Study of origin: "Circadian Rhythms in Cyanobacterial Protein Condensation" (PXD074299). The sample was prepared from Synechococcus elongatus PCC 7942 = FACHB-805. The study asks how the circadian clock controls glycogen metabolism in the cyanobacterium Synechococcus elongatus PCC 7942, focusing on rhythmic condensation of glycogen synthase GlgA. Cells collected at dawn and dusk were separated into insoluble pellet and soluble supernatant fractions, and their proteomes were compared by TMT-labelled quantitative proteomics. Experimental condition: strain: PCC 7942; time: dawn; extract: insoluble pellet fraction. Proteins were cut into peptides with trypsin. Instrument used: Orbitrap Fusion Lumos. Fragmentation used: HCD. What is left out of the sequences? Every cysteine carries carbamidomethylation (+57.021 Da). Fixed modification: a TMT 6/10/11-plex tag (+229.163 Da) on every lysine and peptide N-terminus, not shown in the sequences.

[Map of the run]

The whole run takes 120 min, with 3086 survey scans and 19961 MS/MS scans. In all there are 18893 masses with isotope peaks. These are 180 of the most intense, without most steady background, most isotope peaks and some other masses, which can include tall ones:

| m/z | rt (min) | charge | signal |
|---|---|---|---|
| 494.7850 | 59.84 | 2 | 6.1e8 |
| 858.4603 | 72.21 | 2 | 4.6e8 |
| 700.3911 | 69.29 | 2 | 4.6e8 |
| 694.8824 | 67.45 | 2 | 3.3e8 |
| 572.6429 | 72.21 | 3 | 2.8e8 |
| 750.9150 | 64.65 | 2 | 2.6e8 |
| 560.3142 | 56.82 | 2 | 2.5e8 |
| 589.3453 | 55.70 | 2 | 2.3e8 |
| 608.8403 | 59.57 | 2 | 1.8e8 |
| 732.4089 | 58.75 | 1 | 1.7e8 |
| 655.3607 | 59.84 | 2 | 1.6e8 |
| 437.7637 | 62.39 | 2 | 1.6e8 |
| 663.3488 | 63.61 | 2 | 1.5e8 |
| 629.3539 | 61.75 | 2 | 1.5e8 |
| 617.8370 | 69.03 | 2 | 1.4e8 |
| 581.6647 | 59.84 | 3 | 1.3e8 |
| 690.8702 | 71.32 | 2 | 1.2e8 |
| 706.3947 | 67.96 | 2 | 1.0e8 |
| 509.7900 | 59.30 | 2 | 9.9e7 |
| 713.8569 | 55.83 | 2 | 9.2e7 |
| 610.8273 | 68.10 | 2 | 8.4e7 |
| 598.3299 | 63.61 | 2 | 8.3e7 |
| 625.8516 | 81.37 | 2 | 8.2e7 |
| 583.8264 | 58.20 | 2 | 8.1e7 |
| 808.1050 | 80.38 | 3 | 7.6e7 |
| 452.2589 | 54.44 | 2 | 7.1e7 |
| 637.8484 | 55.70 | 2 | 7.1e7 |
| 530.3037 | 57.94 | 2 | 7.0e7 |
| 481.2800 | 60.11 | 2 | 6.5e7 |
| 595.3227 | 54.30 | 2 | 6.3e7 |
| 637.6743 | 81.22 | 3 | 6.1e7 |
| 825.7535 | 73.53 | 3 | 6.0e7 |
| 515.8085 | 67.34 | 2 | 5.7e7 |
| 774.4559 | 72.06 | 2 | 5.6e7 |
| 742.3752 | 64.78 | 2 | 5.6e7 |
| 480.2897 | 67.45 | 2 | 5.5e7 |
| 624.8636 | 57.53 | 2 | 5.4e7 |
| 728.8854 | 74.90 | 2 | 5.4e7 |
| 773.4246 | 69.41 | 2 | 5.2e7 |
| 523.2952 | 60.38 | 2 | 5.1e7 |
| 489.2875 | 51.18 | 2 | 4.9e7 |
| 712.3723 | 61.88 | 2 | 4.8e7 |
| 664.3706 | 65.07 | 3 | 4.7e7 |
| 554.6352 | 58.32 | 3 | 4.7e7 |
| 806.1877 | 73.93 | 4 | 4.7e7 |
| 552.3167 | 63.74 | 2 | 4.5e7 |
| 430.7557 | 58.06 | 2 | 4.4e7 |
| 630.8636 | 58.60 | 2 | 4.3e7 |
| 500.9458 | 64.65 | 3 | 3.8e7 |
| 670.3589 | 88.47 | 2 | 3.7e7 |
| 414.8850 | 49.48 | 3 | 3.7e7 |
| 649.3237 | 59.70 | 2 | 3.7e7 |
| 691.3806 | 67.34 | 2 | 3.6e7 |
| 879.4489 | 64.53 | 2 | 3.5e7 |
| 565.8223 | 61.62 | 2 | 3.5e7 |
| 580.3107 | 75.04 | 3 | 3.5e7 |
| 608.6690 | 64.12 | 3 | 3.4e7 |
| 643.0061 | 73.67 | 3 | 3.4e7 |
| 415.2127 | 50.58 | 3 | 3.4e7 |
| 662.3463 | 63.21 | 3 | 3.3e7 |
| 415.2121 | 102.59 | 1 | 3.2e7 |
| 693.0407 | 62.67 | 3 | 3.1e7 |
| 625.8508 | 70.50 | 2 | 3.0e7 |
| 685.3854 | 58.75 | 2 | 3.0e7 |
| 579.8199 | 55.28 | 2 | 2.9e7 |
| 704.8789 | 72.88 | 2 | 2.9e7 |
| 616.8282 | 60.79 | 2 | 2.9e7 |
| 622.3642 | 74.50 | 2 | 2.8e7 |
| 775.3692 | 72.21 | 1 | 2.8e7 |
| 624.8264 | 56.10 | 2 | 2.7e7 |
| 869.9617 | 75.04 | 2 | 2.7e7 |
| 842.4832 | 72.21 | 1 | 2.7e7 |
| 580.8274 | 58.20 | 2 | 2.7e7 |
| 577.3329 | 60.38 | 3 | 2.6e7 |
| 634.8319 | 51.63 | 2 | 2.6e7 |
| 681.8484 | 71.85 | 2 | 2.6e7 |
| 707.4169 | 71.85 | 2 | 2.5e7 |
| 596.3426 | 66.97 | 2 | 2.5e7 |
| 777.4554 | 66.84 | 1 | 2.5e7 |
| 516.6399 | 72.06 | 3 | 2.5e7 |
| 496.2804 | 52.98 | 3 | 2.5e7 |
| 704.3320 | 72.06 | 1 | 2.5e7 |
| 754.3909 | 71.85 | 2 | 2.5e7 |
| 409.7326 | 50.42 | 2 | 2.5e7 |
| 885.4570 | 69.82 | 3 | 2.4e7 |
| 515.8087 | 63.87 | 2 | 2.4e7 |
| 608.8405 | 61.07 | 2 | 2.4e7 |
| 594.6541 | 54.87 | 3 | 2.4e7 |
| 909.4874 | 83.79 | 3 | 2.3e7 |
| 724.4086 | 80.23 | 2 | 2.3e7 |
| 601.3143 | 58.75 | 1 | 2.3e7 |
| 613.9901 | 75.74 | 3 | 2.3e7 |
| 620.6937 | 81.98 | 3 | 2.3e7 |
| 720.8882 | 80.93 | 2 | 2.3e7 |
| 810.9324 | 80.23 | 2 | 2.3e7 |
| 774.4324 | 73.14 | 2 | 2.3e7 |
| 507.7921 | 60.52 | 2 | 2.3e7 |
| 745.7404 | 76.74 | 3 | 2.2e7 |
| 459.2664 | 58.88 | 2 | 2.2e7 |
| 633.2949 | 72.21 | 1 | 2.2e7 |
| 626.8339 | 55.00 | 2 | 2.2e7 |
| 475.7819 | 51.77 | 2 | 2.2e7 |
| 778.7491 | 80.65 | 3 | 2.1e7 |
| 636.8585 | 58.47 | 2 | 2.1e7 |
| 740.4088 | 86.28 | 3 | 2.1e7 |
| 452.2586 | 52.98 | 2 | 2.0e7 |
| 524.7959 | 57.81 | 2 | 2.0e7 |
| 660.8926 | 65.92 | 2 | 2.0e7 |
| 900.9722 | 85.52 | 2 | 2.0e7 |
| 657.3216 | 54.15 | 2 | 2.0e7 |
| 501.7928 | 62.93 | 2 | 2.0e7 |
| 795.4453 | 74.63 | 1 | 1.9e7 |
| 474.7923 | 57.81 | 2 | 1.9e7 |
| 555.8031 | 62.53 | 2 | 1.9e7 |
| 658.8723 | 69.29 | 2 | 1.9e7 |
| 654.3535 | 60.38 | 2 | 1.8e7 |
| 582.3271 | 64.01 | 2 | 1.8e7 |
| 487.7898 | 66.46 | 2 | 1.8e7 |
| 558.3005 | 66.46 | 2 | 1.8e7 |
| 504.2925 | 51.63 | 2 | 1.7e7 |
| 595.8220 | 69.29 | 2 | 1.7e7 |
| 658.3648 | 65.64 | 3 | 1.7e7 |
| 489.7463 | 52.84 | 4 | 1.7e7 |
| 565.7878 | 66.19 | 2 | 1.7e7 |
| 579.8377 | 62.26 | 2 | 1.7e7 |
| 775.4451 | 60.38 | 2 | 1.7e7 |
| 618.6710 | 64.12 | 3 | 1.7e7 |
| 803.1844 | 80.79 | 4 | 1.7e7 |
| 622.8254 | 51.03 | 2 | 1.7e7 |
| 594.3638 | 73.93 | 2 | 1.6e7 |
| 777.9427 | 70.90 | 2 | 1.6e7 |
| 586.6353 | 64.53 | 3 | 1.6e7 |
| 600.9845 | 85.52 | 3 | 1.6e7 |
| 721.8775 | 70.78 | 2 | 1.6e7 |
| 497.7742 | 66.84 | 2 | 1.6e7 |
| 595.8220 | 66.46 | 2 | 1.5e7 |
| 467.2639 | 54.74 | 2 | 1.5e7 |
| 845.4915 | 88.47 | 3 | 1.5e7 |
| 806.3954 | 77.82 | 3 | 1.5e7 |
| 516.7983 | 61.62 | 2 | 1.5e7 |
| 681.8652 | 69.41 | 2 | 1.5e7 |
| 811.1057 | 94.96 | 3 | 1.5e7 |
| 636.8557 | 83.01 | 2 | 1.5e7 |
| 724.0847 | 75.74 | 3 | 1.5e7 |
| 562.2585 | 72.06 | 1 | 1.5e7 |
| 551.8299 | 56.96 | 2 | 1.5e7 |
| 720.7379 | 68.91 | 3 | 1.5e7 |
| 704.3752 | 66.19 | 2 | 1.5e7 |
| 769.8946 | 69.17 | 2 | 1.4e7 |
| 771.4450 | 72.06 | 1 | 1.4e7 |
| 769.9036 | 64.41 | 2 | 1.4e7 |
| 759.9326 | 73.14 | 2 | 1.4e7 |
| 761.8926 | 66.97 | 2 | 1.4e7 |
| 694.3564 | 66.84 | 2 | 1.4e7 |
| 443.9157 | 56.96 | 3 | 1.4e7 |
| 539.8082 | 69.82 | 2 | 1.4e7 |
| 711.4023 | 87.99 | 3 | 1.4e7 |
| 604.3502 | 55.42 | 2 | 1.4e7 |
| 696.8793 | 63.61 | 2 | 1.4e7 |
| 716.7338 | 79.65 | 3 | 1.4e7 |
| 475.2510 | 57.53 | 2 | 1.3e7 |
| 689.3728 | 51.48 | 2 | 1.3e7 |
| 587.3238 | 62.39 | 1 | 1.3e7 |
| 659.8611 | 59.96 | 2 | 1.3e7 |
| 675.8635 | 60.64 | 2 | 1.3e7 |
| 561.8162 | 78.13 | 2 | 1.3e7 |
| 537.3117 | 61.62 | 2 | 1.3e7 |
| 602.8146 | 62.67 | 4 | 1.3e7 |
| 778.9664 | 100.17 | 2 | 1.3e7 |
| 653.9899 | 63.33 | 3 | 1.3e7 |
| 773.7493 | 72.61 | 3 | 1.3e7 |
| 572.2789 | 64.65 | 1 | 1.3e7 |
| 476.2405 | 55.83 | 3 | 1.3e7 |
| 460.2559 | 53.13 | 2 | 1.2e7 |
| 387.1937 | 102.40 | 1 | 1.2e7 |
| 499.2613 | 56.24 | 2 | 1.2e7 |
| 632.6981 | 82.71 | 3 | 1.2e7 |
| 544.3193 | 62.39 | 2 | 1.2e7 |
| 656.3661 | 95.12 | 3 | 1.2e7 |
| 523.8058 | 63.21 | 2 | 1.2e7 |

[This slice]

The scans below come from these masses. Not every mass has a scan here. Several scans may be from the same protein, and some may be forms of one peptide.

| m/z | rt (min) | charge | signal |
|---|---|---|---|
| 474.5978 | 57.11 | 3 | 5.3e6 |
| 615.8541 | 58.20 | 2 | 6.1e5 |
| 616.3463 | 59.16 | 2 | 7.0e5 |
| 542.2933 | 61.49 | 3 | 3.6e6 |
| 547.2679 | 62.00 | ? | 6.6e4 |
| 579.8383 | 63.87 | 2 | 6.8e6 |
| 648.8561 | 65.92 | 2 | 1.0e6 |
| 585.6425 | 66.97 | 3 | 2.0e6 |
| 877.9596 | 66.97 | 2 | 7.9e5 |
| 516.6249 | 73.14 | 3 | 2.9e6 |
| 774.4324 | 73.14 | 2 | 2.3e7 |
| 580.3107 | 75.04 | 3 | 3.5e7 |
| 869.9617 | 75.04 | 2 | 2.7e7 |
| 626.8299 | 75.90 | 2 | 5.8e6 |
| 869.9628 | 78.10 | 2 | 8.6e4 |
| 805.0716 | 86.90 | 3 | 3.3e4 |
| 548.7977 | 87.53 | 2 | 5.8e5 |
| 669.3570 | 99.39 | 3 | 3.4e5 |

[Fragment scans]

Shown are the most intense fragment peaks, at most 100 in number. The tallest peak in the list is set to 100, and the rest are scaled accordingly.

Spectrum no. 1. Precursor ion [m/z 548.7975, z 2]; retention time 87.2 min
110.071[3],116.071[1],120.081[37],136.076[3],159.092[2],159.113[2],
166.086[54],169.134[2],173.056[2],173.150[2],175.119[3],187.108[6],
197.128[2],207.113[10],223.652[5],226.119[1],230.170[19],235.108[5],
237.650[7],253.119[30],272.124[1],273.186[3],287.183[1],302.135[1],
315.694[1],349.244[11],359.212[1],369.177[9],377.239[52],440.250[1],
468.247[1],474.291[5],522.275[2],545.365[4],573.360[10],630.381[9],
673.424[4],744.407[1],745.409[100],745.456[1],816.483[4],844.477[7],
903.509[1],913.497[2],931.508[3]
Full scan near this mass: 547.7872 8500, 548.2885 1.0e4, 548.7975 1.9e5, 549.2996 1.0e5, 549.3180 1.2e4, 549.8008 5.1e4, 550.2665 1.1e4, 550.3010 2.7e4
Annotated peaks: 745.409 (b5); 166.086 (y1); 377.239 (b1); 120.081 (Imm-F); 253.119 (y2); 230.170 (tag ion); 349.244 (a1); 573.360 (b3); 369.177 (PVGD internal); 630.381 (b4); 844.477 (b6); 187.108 (VS internal); 474.291 (b2); 235.108 (y2-H2O); 816.483 (a6); 545.365 (a3); 931.508 (b7); 173.056 (GD internal); 169.134 (PV-CO internal); 913.497 (b7-H2O); 197.128 (PV internal); 159.113 (VS-CO internal); 272.124 (VGD internal); 903.509 (a7); 302.135 (DVS internal); 468.247 (PVGDV internal)
Possible sequences: {"FPVGDVSF": "confident"}
Source protein: Probable porin (Synpcc7942_1464, Q31N75)

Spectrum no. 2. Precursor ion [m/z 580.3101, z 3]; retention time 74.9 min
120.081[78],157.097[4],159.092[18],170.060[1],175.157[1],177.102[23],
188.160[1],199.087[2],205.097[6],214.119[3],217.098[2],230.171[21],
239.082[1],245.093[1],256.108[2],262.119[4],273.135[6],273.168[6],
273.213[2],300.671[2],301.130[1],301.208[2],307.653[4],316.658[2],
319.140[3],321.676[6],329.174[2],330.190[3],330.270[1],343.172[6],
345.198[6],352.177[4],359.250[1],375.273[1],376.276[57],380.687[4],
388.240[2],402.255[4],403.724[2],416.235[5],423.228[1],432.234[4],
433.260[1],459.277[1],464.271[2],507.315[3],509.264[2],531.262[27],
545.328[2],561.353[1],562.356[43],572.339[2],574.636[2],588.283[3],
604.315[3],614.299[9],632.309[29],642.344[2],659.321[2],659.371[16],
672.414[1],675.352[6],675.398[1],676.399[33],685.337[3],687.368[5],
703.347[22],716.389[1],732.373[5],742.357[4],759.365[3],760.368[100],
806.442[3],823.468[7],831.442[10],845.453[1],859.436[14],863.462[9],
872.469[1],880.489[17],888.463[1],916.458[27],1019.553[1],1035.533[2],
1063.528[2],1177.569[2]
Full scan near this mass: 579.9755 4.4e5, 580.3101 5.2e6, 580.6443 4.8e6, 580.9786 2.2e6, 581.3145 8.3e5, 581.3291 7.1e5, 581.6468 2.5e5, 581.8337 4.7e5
Annotated peaks: 760.368 (b6); 120.081 (Imm-F); 376.276 (y1); 562.356 (y2); 676.399 (y3); 632.309 (b4); 916.458 (b8); 531.262 (b3); 177.102 (GF-CO internal); 703.347 (b5); 230.171 (tag ion); 159.092 (Imm-W); 880.489 (y5); 659.371 (y3-NH3); 859.436 (b7); 831.442 (a7); 614.299 (b4-H2O); 863.462 (y5-NH3); 823.468 (y4); 345.198 (b1); 675.352 (a5); 273.168 (y2-NH3(2+)); 205.097 (GF internal); 273.135 (NW-CO internal); 416.235 (b2); 732.373 (a6); 157.097 (GV internal); 262.119 (FN internal); 432.234 (y5-NH3(2+)); 742.357 (b6-H2O); 604.315 (a4); 214.119 (GVG internal); 319.140 (GFN internal); 330.190 (y3-NH3(2+)); 806.442 (y4-NH3); 685.337 (b5-H2O); 1063.528 (b9); 403.724 (y4-NH3(2+)); 574.636 (prec-NH3(3+)); 1177.569 (b10); 545.328 (y2-NH3); 388.240 (a2); 1035.533 (a9); 888.463 (a8); 359.250 (y1-NH3); 301.130 (NW internal); 1019.553 (y7-NH3)
Possible sequences: {"DADTAGVGFNWK": "confident"}
Source protein: Probable porin (Synpcc7942_1464, Q31N75)

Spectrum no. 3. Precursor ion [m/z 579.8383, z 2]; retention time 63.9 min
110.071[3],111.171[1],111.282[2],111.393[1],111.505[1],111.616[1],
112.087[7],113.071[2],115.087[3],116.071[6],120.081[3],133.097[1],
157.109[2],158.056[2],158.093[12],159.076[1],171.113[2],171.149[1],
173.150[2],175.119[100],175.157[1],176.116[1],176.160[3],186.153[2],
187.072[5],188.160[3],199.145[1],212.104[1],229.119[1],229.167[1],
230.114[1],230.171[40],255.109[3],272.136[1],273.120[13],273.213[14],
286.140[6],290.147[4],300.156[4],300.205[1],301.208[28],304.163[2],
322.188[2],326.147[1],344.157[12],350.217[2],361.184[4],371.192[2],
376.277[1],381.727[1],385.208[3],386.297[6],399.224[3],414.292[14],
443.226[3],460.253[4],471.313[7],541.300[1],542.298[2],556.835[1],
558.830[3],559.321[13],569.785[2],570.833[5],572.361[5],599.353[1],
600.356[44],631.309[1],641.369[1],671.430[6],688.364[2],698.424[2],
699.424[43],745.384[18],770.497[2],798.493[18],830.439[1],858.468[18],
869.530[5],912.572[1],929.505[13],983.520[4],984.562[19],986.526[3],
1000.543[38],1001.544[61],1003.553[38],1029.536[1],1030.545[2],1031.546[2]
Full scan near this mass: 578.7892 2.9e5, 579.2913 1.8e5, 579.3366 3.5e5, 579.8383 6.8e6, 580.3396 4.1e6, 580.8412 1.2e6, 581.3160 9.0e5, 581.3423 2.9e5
Annotated peaks: 175.119 (y1); 600.356 (b4); 699.424 (b5); 230.171 (tag ion); 301.208 (b1); 984.562 (b8); 798.493 (b6); 858.468 (y8); 745.384 (y7); 273.213 (a1); 414.292 (b2); 273.120 (y2-NH3); 559.321 (y5); 158.093 (y1-NH3); 344.157 (y3-NH3); 112.087 (Imm-R-NH3); 471.313 (b3); 671.430 (a5); 386.297 (a2); 286.140 (GEV internal); 572.361 (a4); 187.072 (GE internal); 570.833 (prec-H2O(2+)); 869.530 (b7); 361.184 (y3); 290.147 (y2); 460.253 (y4); 300.156 (LGE internal); 443.226 (y4-NH3); 399.224 (LGEV internal); 385.208 (GEVV internal); 688.364 (y6); 171.113 (LG internal); 542.298 (y5-NH3); 770.497 (a6); 157.109 (y1-H2O); 159.076 (GE-CO internal); 171.149 (VV-CO internal); 199.145 (VV internal); 272.136 (y2-H2O); 229.119 (EV internal)
Possible sequences: {"ALGEVVADR": "confident"}
Source protein: Uncharacterized protein (Synpcc7942_0867, Q31PX2)

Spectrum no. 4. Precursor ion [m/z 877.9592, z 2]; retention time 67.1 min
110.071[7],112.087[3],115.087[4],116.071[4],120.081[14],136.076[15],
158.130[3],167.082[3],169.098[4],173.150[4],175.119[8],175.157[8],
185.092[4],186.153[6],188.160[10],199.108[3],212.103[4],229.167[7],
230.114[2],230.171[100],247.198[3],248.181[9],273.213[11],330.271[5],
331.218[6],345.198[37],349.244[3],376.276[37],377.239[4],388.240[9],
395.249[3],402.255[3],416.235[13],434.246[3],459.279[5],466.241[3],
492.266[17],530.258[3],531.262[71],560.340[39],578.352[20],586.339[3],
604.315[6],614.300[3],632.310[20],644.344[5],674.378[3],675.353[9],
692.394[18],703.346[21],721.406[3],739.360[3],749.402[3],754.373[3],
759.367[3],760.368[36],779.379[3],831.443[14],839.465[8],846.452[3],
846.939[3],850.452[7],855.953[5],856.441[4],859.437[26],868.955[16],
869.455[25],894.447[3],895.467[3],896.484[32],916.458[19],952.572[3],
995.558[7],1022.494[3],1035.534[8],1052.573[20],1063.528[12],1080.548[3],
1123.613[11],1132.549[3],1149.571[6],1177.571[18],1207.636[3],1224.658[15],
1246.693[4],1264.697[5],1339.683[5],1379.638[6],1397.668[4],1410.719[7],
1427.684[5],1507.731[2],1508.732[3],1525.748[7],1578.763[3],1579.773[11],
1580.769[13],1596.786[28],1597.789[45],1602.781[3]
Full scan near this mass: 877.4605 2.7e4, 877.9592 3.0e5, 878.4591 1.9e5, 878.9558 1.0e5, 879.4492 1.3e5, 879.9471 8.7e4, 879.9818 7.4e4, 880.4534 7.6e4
Compared with scan 2, this peptide measures about 16.00 Da heavier. Shared peaks include scan 2's b4, b5, b6, b7, b8, b9, b10 and y1. Shifted by that mass: scan 2's y2 to 578.352, y3 to 692.394, y4 to 839.465, y5 to 896.484.
Annotated peaks: 230.171 (tag ion); 531.262 (b3); 560.340 (y2-H2O); 376.276 (y1); 345.198 (b1); 760.368 (b6); 896.484 (y5); 859.437 (b7); 869.455 (prec-NH3(2+)); 703.346 (b5); 632.310 (b4); 578.352 (y2); 1052.573 (y7); 916.458 (b8); 692.394 (y3); 1177.571 (b10); 868.955 (prec-H2O(2+)); 1224.658 (y9); 831.443 (a7); 120.081 (Imm-F); 416.235 (b2); 1063.528 (b9); 1123.613 (y8); 388.240 (a2); 675.353 (a5); 1035.534 (a9); 839.465 (y4); 995.558 (y6); 1410.719 (y11); 1149.571 (a10); 604.315 (y9-NH3(2+)); 1379.638 (b11); 1339.683 (y10); 212.103 (TAG-H2O internal); 674.378 (y3-H2O); 614.300 (b4-H2O); 1207.636 (y9-NH3); 230.114 (TAG internal)
Possible sequences: {"DADTAGVGFNW(ox)K": "fairly confident"}
Source protein: Probable porin (Synpcc7942_1464, Q31N75)

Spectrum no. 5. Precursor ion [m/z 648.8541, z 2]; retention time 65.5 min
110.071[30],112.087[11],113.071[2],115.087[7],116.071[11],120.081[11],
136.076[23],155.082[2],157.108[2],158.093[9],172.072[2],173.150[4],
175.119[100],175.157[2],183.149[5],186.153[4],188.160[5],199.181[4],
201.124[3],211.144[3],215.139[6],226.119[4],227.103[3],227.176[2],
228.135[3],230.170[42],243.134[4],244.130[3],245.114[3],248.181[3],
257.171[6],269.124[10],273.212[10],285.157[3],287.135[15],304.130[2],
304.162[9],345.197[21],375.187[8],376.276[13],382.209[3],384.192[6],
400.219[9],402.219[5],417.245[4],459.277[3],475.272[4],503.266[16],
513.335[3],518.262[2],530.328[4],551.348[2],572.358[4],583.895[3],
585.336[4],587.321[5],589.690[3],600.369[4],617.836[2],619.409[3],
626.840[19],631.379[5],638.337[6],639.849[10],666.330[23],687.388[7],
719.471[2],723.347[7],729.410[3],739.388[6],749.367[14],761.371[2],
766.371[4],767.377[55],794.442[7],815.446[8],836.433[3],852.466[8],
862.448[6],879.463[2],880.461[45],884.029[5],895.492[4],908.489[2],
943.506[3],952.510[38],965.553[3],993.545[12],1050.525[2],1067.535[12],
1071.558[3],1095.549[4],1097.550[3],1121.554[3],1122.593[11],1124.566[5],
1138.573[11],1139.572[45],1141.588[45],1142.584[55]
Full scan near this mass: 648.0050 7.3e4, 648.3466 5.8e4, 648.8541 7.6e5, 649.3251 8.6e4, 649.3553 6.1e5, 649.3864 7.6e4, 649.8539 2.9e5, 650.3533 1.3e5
Annotated peaks: 175.119 (y1); 767.377 (b5); 880.461 (b6); 230.170 (tag ion); 952.510 (y8); 666.330 (b4); 136.076 (Imm-Y); 345.197 (b1); 503.266 (b3); 287.135 (y2-NH3); 749.367 (b5-H2O); 993.545 (b7); 1122.593 (b8); 112.087 (Imm-R-NH3); 639.849 (prec-H2O(2+)); 158.093 (y1-NH3); 304.162 (y2); 400.219 (y3-NH3); 852.466 (a6); 794.442 (y6); 638.337 (a4); 215.139 (TL internal); 739.388 (a5); 862.448 (b6-H2O); 631.379 (y5); 402.219 (b2); 243.134 (IE internal); 199.181 (LI-CO internal); 530.328 (y4); 895.492 (y7); 417.245 (y3); 475.272 (a3); 965.553 (a7); 227.176 (LI internal); 157.108 (y1-H2O)
Possible sequences: {"DGTYTLIER": "confident"}
Source protein: Curli production assembly/transport component CsgG (Synpcc7942_1695, Q31MJ4)

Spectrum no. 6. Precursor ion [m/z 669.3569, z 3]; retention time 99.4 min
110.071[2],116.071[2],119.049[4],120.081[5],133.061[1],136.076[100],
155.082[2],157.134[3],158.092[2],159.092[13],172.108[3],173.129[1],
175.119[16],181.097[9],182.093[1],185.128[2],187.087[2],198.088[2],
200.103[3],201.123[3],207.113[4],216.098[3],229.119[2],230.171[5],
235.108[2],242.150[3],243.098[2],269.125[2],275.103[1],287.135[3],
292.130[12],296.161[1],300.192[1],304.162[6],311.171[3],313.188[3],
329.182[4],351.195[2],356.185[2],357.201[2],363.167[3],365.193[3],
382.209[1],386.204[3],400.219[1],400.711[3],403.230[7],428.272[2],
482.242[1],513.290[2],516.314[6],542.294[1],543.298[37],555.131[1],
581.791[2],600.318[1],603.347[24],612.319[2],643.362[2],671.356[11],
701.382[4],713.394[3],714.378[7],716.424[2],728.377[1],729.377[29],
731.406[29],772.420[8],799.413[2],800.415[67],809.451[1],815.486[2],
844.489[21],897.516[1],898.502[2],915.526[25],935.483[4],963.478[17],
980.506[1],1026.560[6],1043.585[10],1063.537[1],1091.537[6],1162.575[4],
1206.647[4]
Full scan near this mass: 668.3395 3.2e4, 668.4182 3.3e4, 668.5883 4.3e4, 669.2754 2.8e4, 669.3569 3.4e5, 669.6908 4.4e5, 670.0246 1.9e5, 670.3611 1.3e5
Annotated peaks: 136.076 (Imm-Y); 800.415 (b5); 543.298 (b3); 729.377 (b4); 731.406 (y6); 915.526 (y8); 603.347 (y5); 844.489 (y7); 963.478 (b6); 175.119 (y1); 159.092 (Imm-W); 292.130 (YQ internal); 1043.585 (y9); 772.420 (a5); 403.230 (y3); 714.378 (y6-NH3); 516.314 (y4); 1026.560 (y9-NH3); 1091.537 (b7); 304.162 (y2); 230.171 (tag ion); 935.483 (a6); 1162.575 (b8); 701.382 (a4); 329.182 (LQS internal); 1206.647 (y10); 207.113 (AY-CO internal); 287.135 (y2-NH3); 172.108 (QA-CO internal); 201.123 (SL internal); 157.134 (AL-CO internal); 713.394 (y6-H2O); 363.167 (AYQ internal); 200.103 (QA internal); 386.204 (y3-NH3); 242.150 (LQ internal); 311.171 (LQS-H2O internal); 313.188 (QAL internal); 216.098 (QS internal); 428.272 (b2); 229.119 (VE internal); 898.502 (y8-NH3); 198.088 (QS-H2O internal); 357.201 (y6-H2O(2+)); 185.128 (AL internal); 513.290 (y9-H2O(2+)); 235.108 (AY internal); 158.092 (y1-NH3); 173.129 (SL-CO internal); 400.219 (ALQS internal); 897.516 (y8-H2O); 300.192 (SLV internal); 1063.537 (a7)
Possible sequences: {"PTDWAYQALQSLVER": "confident"}
Source protein: Probable porin (Synpcc7942_1464, Q31N75)

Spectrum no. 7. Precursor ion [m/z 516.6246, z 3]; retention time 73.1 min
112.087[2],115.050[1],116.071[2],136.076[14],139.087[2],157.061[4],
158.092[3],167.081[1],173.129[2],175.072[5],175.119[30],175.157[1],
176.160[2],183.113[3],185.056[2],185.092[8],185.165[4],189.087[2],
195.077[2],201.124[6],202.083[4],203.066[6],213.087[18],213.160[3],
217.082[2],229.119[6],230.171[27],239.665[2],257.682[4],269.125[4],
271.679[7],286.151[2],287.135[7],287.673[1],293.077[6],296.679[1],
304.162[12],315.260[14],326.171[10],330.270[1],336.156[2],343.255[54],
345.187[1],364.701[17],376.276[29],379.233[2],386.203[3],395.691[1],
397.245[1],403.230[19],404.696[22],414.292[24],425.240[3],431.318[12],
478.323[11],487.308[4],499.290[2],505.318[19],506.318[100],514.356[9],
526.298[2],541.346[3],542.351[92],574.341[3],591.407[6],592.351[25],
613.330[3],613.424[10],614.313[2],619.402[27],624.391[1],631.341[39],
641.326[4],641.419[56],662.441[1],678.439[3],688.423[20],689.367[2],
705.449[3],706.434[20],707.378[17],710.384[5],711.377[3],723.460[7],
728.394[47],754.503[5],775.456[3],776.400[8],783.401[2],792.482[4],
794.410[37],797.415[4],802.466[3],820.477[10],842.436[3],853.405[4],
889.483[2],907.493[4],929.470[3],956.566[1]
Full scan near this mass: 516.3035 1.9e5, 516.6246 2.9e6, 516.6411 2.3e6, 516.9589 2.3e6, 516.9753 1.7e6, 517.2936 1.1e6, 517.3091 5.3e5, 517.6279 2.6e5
Annotated peaks: 506.318 (b2); 343.255 (b1); 728.394 (y6); 631.341 (y5); 175.119 (y1); 230.171 (tag ion); 619.402 (b3); 688.423 (b4-H2O); 706.434 (b4); 403.230 (y3); 213.087 (PD internal); 364.701 (y6(2+)); 315.260 (a1); 136.076 (Imm-Y); 304.162 (y2); 478.323 (a2); 820.477 (b5); 326.171 (PDL internal); 185.092 (PD-CO internal); 287.135 (y2-NH3); 591.407 (a3); 229.119 (DL internal); 201.124 (IS internal); 710.384 (y6-H2O); 792.482 (a5); 202.083 (SN internal); 185.165 (LV-CO internal); 842.436 (y7); 213.160 (LV internal); 183.113 (IS-H2O internal); 386.203 (y3-NH3); 802.466 (b5-H2O); 613.330 (y5-H2O); 158.092 (y1-NH3); 929.470 (y8); 678.439 (a4); 711.377 (y6-H2O 13C); 425.240 (PDLV internal); 614.313 (y5-NH3); 112.087 (Imm-R-NH3); 286.151 (y2-H2O); 173.129 (IS-CO internal); 499.290 (y4-NH3)
Possible sequences: {"LYISNPDLVER": "confident"}
Source protein: NADH:flavin oxidoreductases Old Yellow Enzyme family-like (Synpcc7942_0473, Q31R14)
Looks chimeric with: IAQVLSDSEK/3 at m/z 516.64, with 376.276 (y1); 414.292 (b2); 505.318 (y2); 542.351 (b3); 592.351 (y3); 641.419 (b4); 707.378 (y4); 754.503 (b5); 794.410 (y5); 907.493 (y6); 956.566 (b7)

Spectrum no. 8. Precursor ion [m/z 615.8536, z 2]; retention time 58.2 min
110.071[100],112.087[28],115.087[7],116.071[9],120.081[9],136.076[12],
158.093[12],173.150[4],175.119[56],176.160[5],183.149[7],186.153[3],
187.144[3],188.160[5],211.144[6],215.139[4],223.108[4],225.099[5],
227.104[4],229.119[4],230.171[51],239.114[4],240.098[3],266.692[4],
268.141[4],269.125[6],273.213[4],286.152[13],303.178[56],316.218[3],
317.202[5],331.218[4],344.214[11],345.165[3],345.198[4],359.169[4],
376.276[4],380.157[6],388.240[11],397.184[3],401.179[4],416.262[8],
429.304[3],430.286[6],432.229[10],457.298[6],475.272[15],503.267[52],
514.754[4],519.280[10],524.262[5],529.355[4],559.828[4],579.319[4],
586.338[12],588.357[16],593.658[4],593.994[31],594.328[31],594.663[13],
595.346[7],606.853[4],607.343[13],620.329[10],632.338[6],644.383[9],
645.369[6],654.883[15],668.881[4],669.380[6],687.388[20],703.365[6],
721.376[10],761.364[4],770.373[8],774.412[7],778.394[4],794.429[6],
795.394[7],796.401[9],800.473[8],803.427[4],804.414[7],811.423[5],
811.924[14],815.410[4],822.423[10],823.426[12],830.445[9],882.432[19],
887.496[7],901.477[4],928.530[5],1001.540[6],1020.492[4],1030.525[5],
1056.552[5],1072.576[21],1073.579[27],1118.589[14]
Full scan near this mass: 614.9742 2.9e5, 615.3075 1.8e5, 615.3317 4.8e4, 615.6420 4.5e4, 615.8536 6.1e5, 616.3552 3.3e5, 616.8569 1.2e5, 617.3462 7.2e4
Annotated peaks: 175.119 (y1); 303.178 (y2); 230.171 (tag ion); 112.087 (Imm-R-NH3); 687.388 (b4); 607.343 (prec-NH3(2+)); 286.152 (y2-NH3); 158.093 (y1-NH3); 586.338 (b3); 344.214 (b1); 800.473 (b5); 774.412 (y6); 887.496 (y7); 645.369 (y5); 457.298 (b2); 669.380 (b4-H2O); 928.530 (b6); 606.853 (prec-H2O(2+)); 316.218 (a1); 429.304 (a2)
Possible sequences: {"NIETIQQR": "confident"}
Source protein: Probable porin (Synpcc7942_1464, Q31N75)
Looks chimeric with: GTMTTTHSYTLDQR/3 at m/z 614.31, with 388.240 (b2); 519.280 (b3); 620.329 (b4); 632.338 (y5); 721.376 (b5); 795.394 (y6); 822.423 (b6); 882.432 (y7)

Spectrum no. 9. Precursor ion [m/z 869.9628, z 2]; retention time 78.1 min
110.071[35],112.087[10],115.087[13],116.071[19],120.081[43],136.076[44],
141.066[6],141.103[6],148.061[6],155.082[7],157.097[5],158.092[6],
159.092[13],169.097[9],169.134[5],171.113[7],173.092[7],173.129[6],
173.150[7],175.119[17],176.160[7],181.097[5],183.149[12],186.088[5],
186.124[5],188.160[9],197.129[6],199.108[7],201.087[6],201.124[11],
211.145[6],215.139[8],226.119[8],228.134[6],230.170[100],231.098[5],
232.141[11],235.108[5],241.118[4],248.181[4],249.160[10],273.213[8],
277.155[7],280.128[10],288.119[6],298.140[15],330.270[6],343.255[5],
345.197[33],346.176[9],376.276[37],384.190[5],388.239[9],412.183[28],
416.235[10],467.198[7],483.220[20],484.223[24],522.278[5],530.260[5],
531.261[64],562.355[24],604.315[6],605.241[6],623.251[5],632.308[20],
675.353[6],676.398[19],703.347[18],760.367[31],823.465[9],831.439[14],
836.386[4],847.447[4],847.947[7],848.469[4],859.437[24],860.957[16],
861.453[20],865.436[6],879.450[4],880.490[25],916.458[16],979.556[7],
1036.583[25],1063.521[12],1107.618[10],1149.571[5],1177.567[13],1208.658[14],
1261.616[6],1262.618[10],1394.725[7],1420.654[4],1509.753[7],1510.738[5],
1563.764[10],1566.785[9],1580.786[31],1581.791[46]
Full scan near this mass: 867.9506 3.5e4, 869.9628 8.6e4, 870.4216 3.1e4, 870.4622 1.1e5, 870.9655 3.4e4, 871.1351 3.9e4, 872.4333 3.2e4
The same neutral mass as scan 2, at another charge, but 3 min later. The peaks in common include scan 2's b8, b9, b10, y1, y2, y3, y4 and y5.
Annotated peaks: 230.170 (tag ion); 531.261 (b3); 120.081 (Imm-F); 376.276 (y1); 345.197 (b1); 760.367 (b6); 1036.583 (y7); 880.490 (y5); 859.437 (b7); 562.355 (y2); 632.308 (b4); 861.453 (prec-NH3(2+)); 676.398 (y3); 703.347 (b5); 860.957 (prec-H2O(2+)); 916.458 (b8); 831.439 (a7); 1208.658 (y9); 1177.567 (b10); 159.092 (Imm-W); 1063.521 (b9); 1107.618 (y8); 416.235 (b2); 823.465 (y4); 388.239 (a2); 979.556 (y6); 1394.725 (y11); 675.353 (a5); 604.315 (a4); 288.119 (ADT internal); 228.134 (AGV internal); 1149.571 (a10)
Possible sequences: {"DADTAGVGFNWK": "confident"}
Source protein: Probable porin (Synpcc7942_1464, Q31N75)

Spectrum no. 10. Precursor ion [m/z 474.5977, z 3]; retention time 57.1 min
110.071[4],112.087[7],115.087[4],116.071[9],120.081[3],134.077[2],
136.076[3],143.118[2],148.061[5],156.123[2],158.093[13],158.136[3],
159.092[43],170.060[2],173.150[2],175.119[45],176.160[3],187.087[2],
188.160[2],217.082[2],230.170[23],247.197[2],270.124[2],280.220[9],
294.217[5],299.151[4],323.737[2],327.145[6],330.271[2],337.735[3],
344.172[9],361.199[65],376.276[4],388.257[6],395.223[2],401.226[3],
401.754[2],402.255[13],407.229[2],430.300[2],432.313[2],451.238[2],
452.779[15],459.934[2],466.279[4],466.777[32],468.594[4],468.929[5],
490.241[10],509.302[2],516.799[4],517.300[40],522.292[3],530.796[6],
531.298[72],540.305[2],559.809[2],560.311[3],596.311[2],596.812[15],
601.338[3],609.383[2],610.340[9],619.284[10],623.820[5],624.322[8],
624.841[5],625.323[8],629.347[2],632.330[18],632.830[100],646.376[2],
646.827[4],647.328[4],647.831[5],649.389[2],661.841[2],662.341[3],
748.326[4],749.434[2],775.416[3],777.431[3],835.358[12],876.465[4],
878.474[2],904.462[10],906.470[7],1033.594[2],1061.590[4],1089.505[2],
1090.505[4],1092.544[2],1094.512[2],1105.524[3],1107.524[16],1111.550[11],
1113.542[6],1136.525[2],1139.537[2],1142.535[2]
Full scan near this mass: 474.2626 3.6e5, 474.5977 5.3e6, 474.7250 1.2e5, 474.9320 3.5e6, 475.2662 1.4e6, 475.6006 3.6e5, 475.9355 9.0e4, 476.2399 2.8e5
Annotated peaks: 531.298 (b5(2+)); 361.199 (y2); 175.119 (y1); 159.092 (Imm-W); 466.777 (b4(2+)); 230.170 (tag ion); 158.093 (y1-NH3); 402.255 (b3(2+)); 835.358 (y6); 619.284 (y4); 490.241 (y3); 344.172 (y2-NH3); 112.087 (Imm-R-NH3); 294.217 (b1(2+)); 468.929 (prec-H2O(3+) 13C); 468.594 (prec-H2O(3+)); 748.326 (y5); 1061.590 (b5); 337.735 (b2(2+)); 522.292 (b5-H2O(2+)); 217.082 (SE internal); 1033.594 (a5)
Possible sequences: {"KSEEEWR": "confident"}
Source protein: Peptide methionine sulfoxide reductase MsrB (msrB, Q31L49)

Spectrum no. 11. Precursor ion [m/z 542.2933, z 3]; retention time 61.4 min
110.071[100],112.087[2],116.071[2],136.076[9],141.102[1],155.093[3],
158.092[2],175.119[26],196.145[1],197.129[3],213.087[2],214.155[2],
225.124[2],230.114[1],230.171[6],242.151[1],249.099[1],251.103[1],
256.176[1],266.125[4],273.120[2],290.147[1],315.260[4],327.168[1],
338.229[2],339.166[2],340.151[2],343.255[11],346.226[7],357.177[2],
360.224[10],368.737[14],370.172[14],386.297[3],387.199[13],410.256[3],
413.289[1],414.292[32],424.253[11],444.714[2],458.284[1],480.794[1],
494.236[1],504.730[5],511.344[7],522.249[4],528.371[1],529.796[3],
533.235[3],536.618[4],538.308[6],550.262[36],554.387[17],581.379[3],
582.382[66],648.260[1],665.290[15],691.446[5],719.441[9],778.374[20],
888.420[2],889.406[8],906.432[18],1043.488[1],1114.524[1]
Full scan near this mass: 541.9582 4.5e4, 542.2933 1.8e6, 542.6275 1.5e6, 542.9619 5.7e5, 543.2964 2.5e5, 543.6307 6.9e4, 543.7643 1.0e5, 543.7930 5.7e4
Annotated peaks: 110.071 (Imm-H); 582.382 (b4); 550.262 (y4); 414.292 (b2); 175.119 (y1); 778.374 (y6); 906.432 (y7); 554.387 (a4); 665.290 (y5); 370.172 (y3-NH3); 387.199 (y3); 424.253 (b6(2+)); 343.255 (b1); 360.224 (b5(2+)); 136.076 (Imm-Y); 719.441 (b5); 889.406 (y7-NH3); 511.344 (b3); 230.171 (tag ion); 538.308 (b8(2+)); 691.446 (a5); 315.260 (a1); 266.125 (HQ internal); 536.618 (prec-NH3(3+)); 522.249 (y8(2+)); 533.235 (y4-NH3); 386.297 (a2); 529.796 (b8-NH3(2+)); 213.087 (PD internal); 273.120 (y2-NH3); 444.714 (y7-H2O(2+)); 158.092 (y1-NH3); 112.087 (Imm-R-NH3); 888.420 (y7-H2O); 214.155 (QL-CO internal); 357.177 (QLD internal); 290.147 (y2); 1043.488 (y8); 1114.524 (y9); 480.794 (b7(2+)); 648.260 (y5-NH3); 242.151 (QL internal); 494.236 (HQLD internal)
Possible sequences: {"LAPAHQLDYPDR": "confident"}
Source protein: Methyltransferase type 11 domain-containing protein (Synpcc7942_0496, Q31QZ1)

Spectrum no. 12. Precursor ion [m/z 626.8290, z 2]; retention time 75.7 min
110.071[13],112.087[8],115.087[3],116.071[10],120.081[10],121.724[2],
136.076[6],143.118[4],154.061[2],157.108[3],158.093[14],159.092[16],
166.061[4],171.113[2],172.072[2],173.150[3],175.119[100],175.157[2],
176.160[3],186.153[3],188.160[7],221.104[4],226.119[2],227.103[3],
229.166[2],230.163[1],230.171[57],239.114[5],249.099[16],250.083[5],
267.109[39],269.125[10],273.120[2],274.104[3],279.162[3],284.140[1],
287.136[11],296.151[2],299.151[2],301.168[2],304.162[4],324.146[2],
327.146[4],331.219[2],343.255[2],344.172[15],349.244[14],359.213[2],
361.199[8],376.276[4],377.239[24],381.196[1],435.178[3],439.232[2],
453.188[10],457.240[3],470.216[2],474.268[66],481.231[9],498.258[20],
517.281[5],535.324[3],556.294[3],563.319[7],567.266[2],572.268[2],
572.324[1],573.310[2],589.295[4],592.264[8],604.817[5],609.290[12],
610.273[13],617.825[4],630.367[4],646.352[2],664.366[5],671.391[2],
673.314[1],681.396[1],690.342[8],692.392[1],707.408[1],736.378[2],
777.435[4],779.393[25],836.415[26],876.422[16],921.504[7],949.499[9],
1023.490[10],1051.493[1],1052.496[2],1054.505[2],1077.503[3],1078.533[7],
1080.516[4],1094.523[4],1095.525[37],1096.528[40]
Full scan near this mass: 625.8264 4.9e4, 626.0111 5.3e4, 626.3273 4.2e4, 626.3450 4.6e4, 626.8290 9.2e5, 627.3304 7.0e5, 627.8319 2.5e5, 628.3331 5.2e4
Annotated peaks: 175.119 (y1); 474.268 (y4); 230.171 (tag ion); 836.415 (b5); 779.393 (b4); 377.239 (b1); 159.092 (Imm-W); 876.422 (y7); 349.244 (a1); 158.093 (y1-NH3); 287.136 (y2-NH3); 120.081 (Imm-F); 949.499 (b6); 112.087 (Imm-R-NH3); 690.342 (y6); 563.319 (b2); 1078.533 (b7); 921.504 (a6); 664.366 (b3); 304.162 (y2); 617.825 (prec-H2O(2+)); 143.118 (GI-CO internal); 589.295 (y5); 457.240 (y4-NH3); 535.324 (a2); 274.104 (TDG internal); 157.108 (y1-H2O); 572.268 (y5-NH3); 171.113 (GI internal); 646.352 (b3-H2O); 673.314 (y6-NH3)
Possible sequences: {"FWTDGIER": "confident"}
Source protein: Chromophore lyase CpcT/CpeT (cpcT, Q31Q65)
Looks chimeric with: TGELFWDR/2 at m/z 626.83, with 517.281 (b3); 630.367 (b4); 736.378 (y5); 777.435 (b5)

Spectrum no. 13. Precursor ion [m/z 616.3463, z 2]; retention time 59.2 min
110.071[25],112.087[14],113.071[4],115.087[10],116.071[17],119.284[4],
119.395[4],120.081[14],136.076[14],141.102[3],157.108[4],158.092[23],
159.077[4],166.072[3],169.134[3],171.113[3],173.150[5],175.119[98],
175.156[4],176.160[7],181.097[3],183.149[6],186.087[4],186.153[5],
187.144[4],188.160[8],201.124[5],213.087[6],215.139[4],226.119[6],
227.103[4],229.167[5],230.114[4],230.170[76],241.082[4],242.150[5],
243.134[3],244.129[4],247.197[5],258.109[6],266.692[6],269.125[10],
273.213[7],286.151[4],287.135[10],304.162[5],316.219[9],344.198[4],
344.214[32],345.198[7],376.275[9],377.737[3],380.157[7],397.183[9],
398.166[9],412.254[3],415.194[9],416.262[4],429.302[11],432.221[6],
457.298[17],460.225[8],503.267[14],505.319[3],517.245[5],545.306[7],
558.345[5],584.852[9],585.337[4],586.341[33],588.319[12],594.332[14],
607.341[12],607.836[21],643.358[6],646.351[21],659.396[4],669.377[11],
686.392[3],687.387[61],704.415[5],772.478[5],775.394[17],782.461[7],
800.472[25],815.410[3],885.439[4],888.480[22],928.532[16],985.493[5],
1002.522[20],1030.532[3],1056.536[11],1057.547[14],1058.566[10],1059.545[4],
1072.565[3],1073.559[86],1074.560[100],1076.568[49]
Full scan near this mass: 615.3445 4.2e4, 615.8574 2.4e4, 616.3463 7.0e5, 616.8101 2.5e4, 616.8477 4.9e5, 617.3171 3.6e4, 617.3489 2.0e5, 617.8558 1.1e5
Relative to scan 8, this peptide measures about 0.99 Da heavier. The peaks in common include that scan's b1, b2, b3, b4, b5, b6 and y1. Shifted by that mass: that scan's y2 to 304.162, y5 to 646.351, y6 to 775.394, y7 to 888.480.
Annotated peaks: 175.119 (y1); 230.170 (tag ion); 687.387 (b4); 586.341 (b3); 344.214 (b1); 800.472 (b5); 158.092 (y1-NH3); 888.480 (y7); 607.836 (prec-NH3(2+)); 646.351 (y5); 775.394 (y6); 457.298 (b2); 928.532 (b6); 112.087 (Imm-R-NH3); 607.341 (prec-H2O(2+)); 429.302 (a2); 669.377 (b4-H2O); 287.135 (y2-NH3); 316.219 (a1); 415.194 (y3-NH3); 782.461 (b5-H2O); 545.306 (y4); 432.221 (y3); 772.478 (a5); 304.162 (y2); 558.345 (a3); 157.108 (y1-H2O); 659.396 (a4); 286.151 (y2-H2O)
Possible sequences: {"NIETIQQ(deam)R": "confident"}
Source protein: Probable porin (Synpcc7942_1464, Q31N75)

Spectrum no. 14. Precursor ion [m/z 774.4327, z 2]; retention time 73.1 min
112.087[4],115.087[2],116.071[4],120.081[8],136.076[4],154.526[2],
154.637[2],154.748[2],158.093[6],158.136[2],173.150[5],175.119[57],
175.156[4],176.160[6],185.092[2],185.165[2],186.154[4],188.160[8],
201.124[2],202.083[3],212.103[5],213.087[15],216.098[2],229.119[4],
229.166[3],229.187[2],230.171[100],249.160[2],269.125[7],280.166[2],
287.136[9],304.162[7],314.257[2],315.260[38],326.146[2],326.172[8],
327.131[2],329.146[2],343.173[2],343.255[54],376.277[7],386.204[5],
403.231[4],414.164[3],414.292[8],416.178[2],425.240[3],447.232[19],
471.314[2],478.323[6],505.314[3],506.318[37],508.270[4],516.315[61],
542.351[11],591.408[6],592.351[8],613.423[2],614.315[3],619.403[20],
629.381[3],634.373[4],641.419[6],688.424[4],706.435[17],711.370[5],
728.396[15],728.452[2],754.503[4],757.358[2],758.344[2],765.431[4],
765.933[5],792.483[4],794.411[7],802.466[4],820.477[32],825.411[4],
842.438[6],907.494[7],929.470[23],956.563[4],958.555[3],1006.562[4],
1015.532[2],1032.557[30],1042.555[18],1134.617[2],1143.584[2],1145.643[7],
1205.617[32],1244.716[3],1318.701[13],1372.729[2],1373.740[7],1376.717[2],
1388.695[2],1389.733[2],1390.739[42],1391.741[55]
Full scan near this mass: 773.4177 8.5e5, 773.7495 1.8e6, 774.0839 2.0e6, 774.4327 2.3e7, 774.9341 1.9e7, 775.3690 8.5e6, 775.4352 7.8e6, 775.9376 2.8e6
The same neutral mass as scan 7, in a different charge state and at about the same time. Recurring here: that scan's b4, b5, y1, y2, y3, y6, y7 and y8.
Annotated peaks: 230.171 (tag ion); 516.315 (y4); 175.119 (y1); 343.255 (b1); 315.260 (a1); 506.318 (b2); 820.477 (b5); 1205.617 (y10); 1032.557 (b7); 929.470 (y8); 619.403 (b3); 1042.555 (y9); 706.435 (b4); 213.087 (PD internal); 728.396 (y6); 287.136 (y2-NH3); 326.172 (PDL internal); 1145.643 (b8); 304.162 (y2); 591.408 (a3); 158.093 (y1-NH3); 842.438 (y7); 478.323 (a2); 765.933 (prec-H2O(2+) 13C); 212.103 (NP internal); 711.370 (y6-NH3); 386.204 (y3-NH3); 792.483 (a5); 825.411 (y7-NH3); 403.231 (y3); 136.076 (Imm-Y); 802.466 (b5-H2O); 112.087 (Imm-R-NH3); 765.431 (prec-H2O(2+)); 688.424 (b4-H2O); 229.119 (DL internal); 425.240 (PDLV internal); 614.315 (y5-NH3); 202.083 (SN internal); 1244.716 (b9); 414.164 (SNPD internal); 327.131 (NPD internal); 201.124 (IS internal); 185.092 (PD-CO internal); 1015.532 (b7-NH3)
Possible sequences: {"LYISNPDLVER": "confident"}
Source protein: NADH:flavin oxidoreductases Old Yellow Enzyme family-like (Synpcc7942_0473, Q31R14)

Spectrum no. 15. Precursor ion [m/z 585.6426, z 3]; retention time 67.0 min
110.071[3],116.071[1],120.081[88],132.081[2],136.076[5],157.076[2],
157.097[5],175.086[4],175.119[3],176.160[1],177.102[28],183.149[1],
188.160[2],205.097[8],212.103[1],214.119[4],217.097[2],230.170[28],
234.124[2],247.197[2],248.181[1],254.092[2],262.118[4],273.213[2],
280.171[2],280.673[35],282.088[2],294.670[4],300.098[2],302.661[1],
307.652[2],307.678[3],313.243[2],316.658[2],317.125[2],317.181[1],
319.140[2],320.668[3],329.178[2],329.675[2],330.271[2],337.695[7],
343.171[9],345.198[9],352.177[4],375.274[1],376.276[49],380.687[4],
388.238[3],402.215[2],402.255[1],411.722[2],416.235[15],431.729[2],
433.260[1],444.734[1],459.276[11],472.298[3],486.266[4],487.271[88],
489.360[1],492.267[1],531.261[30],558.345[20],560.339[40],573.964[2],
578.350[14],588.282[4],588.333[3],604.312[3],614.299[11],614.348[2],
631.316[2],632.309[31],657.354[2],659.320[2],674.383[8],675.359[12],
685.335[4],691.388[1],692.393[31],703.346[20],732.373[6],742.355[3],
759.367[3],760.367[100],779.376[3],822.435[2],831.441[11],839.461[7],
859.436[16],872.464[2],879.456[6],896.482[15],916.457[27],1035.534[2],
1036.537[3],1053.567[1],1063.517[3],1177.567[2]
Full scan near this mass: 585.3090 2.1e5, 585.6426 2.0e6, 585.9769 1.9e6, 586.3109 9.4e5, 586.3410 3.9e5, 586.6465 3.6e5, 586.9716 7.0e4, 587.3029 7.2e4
Same neutral mass as scan 4, at another charge and at about the same time. Shared peaks include scan 4's b8, b9, b10, y1, y2, y3, y4 and y5.
Annotated peaks: 760.367 (b6); 120.081 (Imm-F); 376.276 (y1); 560.339 (y2-H2O); 632.309 (b4); 692.393 (y3); 531.261 (b3); 230.170 (tag ion); 177.102 (GF-CO internal); 916.457 (b8); 703.346 (b5); 859.436 (b7); 416.235 (b2); 896.482 (y5); 578.350 (y2); 675.359 (a5); 614.299 (b4-H2O); 831.441 (a7); 345.198 (b1); 674.383 (y3-H2O); 205.097 (GF internal); 839.461 (y4); 879.456 (y5-NH3); 732.373 (a6); 157.097 (GV internal); 685.335 (b5-H2O); 262.118 (FN internal); 214.119 (GVG internal); 604.312 (a4); 388.238 (a2); 1063.517 (b9); 742.355 (b6-H2O); 1036.537 (a9 13C); 1177.567 (b10); 1035.534 (a9); 822.435 (y4-NH3); 319.140 (GFN internal); 411.722 (y4-NH3(2+)); 317.125 (NW(ox) internal); 234.124 (FN-CO internal); 329.178 (TAGV internal)
Possible sequences: {"DADTAGVGFNW(ox)K": "fairly confident"}
Source protein: Probable porin (Synpcc7942_1464, Q31N75)

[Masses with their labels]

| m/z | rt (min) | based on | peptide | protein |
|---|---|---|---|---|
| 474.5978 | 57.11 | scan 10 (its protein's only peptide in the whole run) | KSEEEWR | msrB (rests on one peptide) |
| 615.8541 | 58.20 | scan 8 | NIETIQQR | Probable porin (Q31N75) |
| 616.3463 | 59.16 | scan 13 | NIETIQQ(deam)R | Probable porin (Q31N75) |
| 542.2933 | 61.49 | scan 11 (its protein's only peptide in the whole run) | LAPAHQLDYPDR | Methyltransferase type 11 domain-containing protein (Q31QZ1) (rests on one peptide) |
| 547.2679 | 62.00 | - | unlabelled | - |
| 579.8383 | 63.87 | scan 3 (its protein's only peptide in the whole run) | ALGEVVADR | Uncharacterized protein (Q31PX2) (rests on one peptide) |
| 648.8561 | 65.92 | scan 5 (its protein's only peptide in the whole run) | DGTYTLIER | Curli production assembly/transport component CsgG (Q31MJ4) (rests on one peptide) |
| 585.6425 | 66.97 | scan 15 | DADTAGVGFNW(ox)K | Probable porin (Q31N75) |
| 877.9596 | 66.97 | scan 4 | DADTAGVGFNW(ox)K | Probable porin (Q31N75) |
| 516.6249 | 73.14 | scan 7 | LYISNPDLVER | NADH:flavin oxidoreductases Old Yellow Enzyme family-like (Q31R14) |
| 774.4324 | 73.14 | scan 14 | LYISNPDLVER | NADH:flavin oxidoreductases Old Yellow Enzyme family-like (Q31R14) |
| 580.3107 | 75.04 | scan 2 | DADTAGVGFNWK | Probable porin (Q31N75) |
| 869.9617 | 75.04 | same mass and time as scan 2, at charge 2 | DADTAGVGFNWK | Probable porin (Q31N75) |
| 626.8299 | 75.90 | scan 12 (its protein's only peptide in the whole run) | FWTDGIER | cpcT (rests on one peptide) |
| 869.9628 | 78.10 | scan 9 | DADTAGVGFNWK | Probable porin (Q31N75) |
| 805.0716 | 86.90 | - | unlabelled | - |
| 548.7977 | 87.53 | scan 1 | FPVGDVSF | Probable porin (Q31N75) |
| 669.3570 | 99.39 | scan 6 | PTDWAYQALQSLVER | Probable porin (Q31N75) |

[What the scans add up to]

- Scans 1, 2, 4, 6, 8, 9, 13 and 15: 4 peptides of Probable porin (Synpcc7942_1464, Q31N75). These scans cover residues 59-73, 212-219, 257-264 and 306-317 of its 531 residues.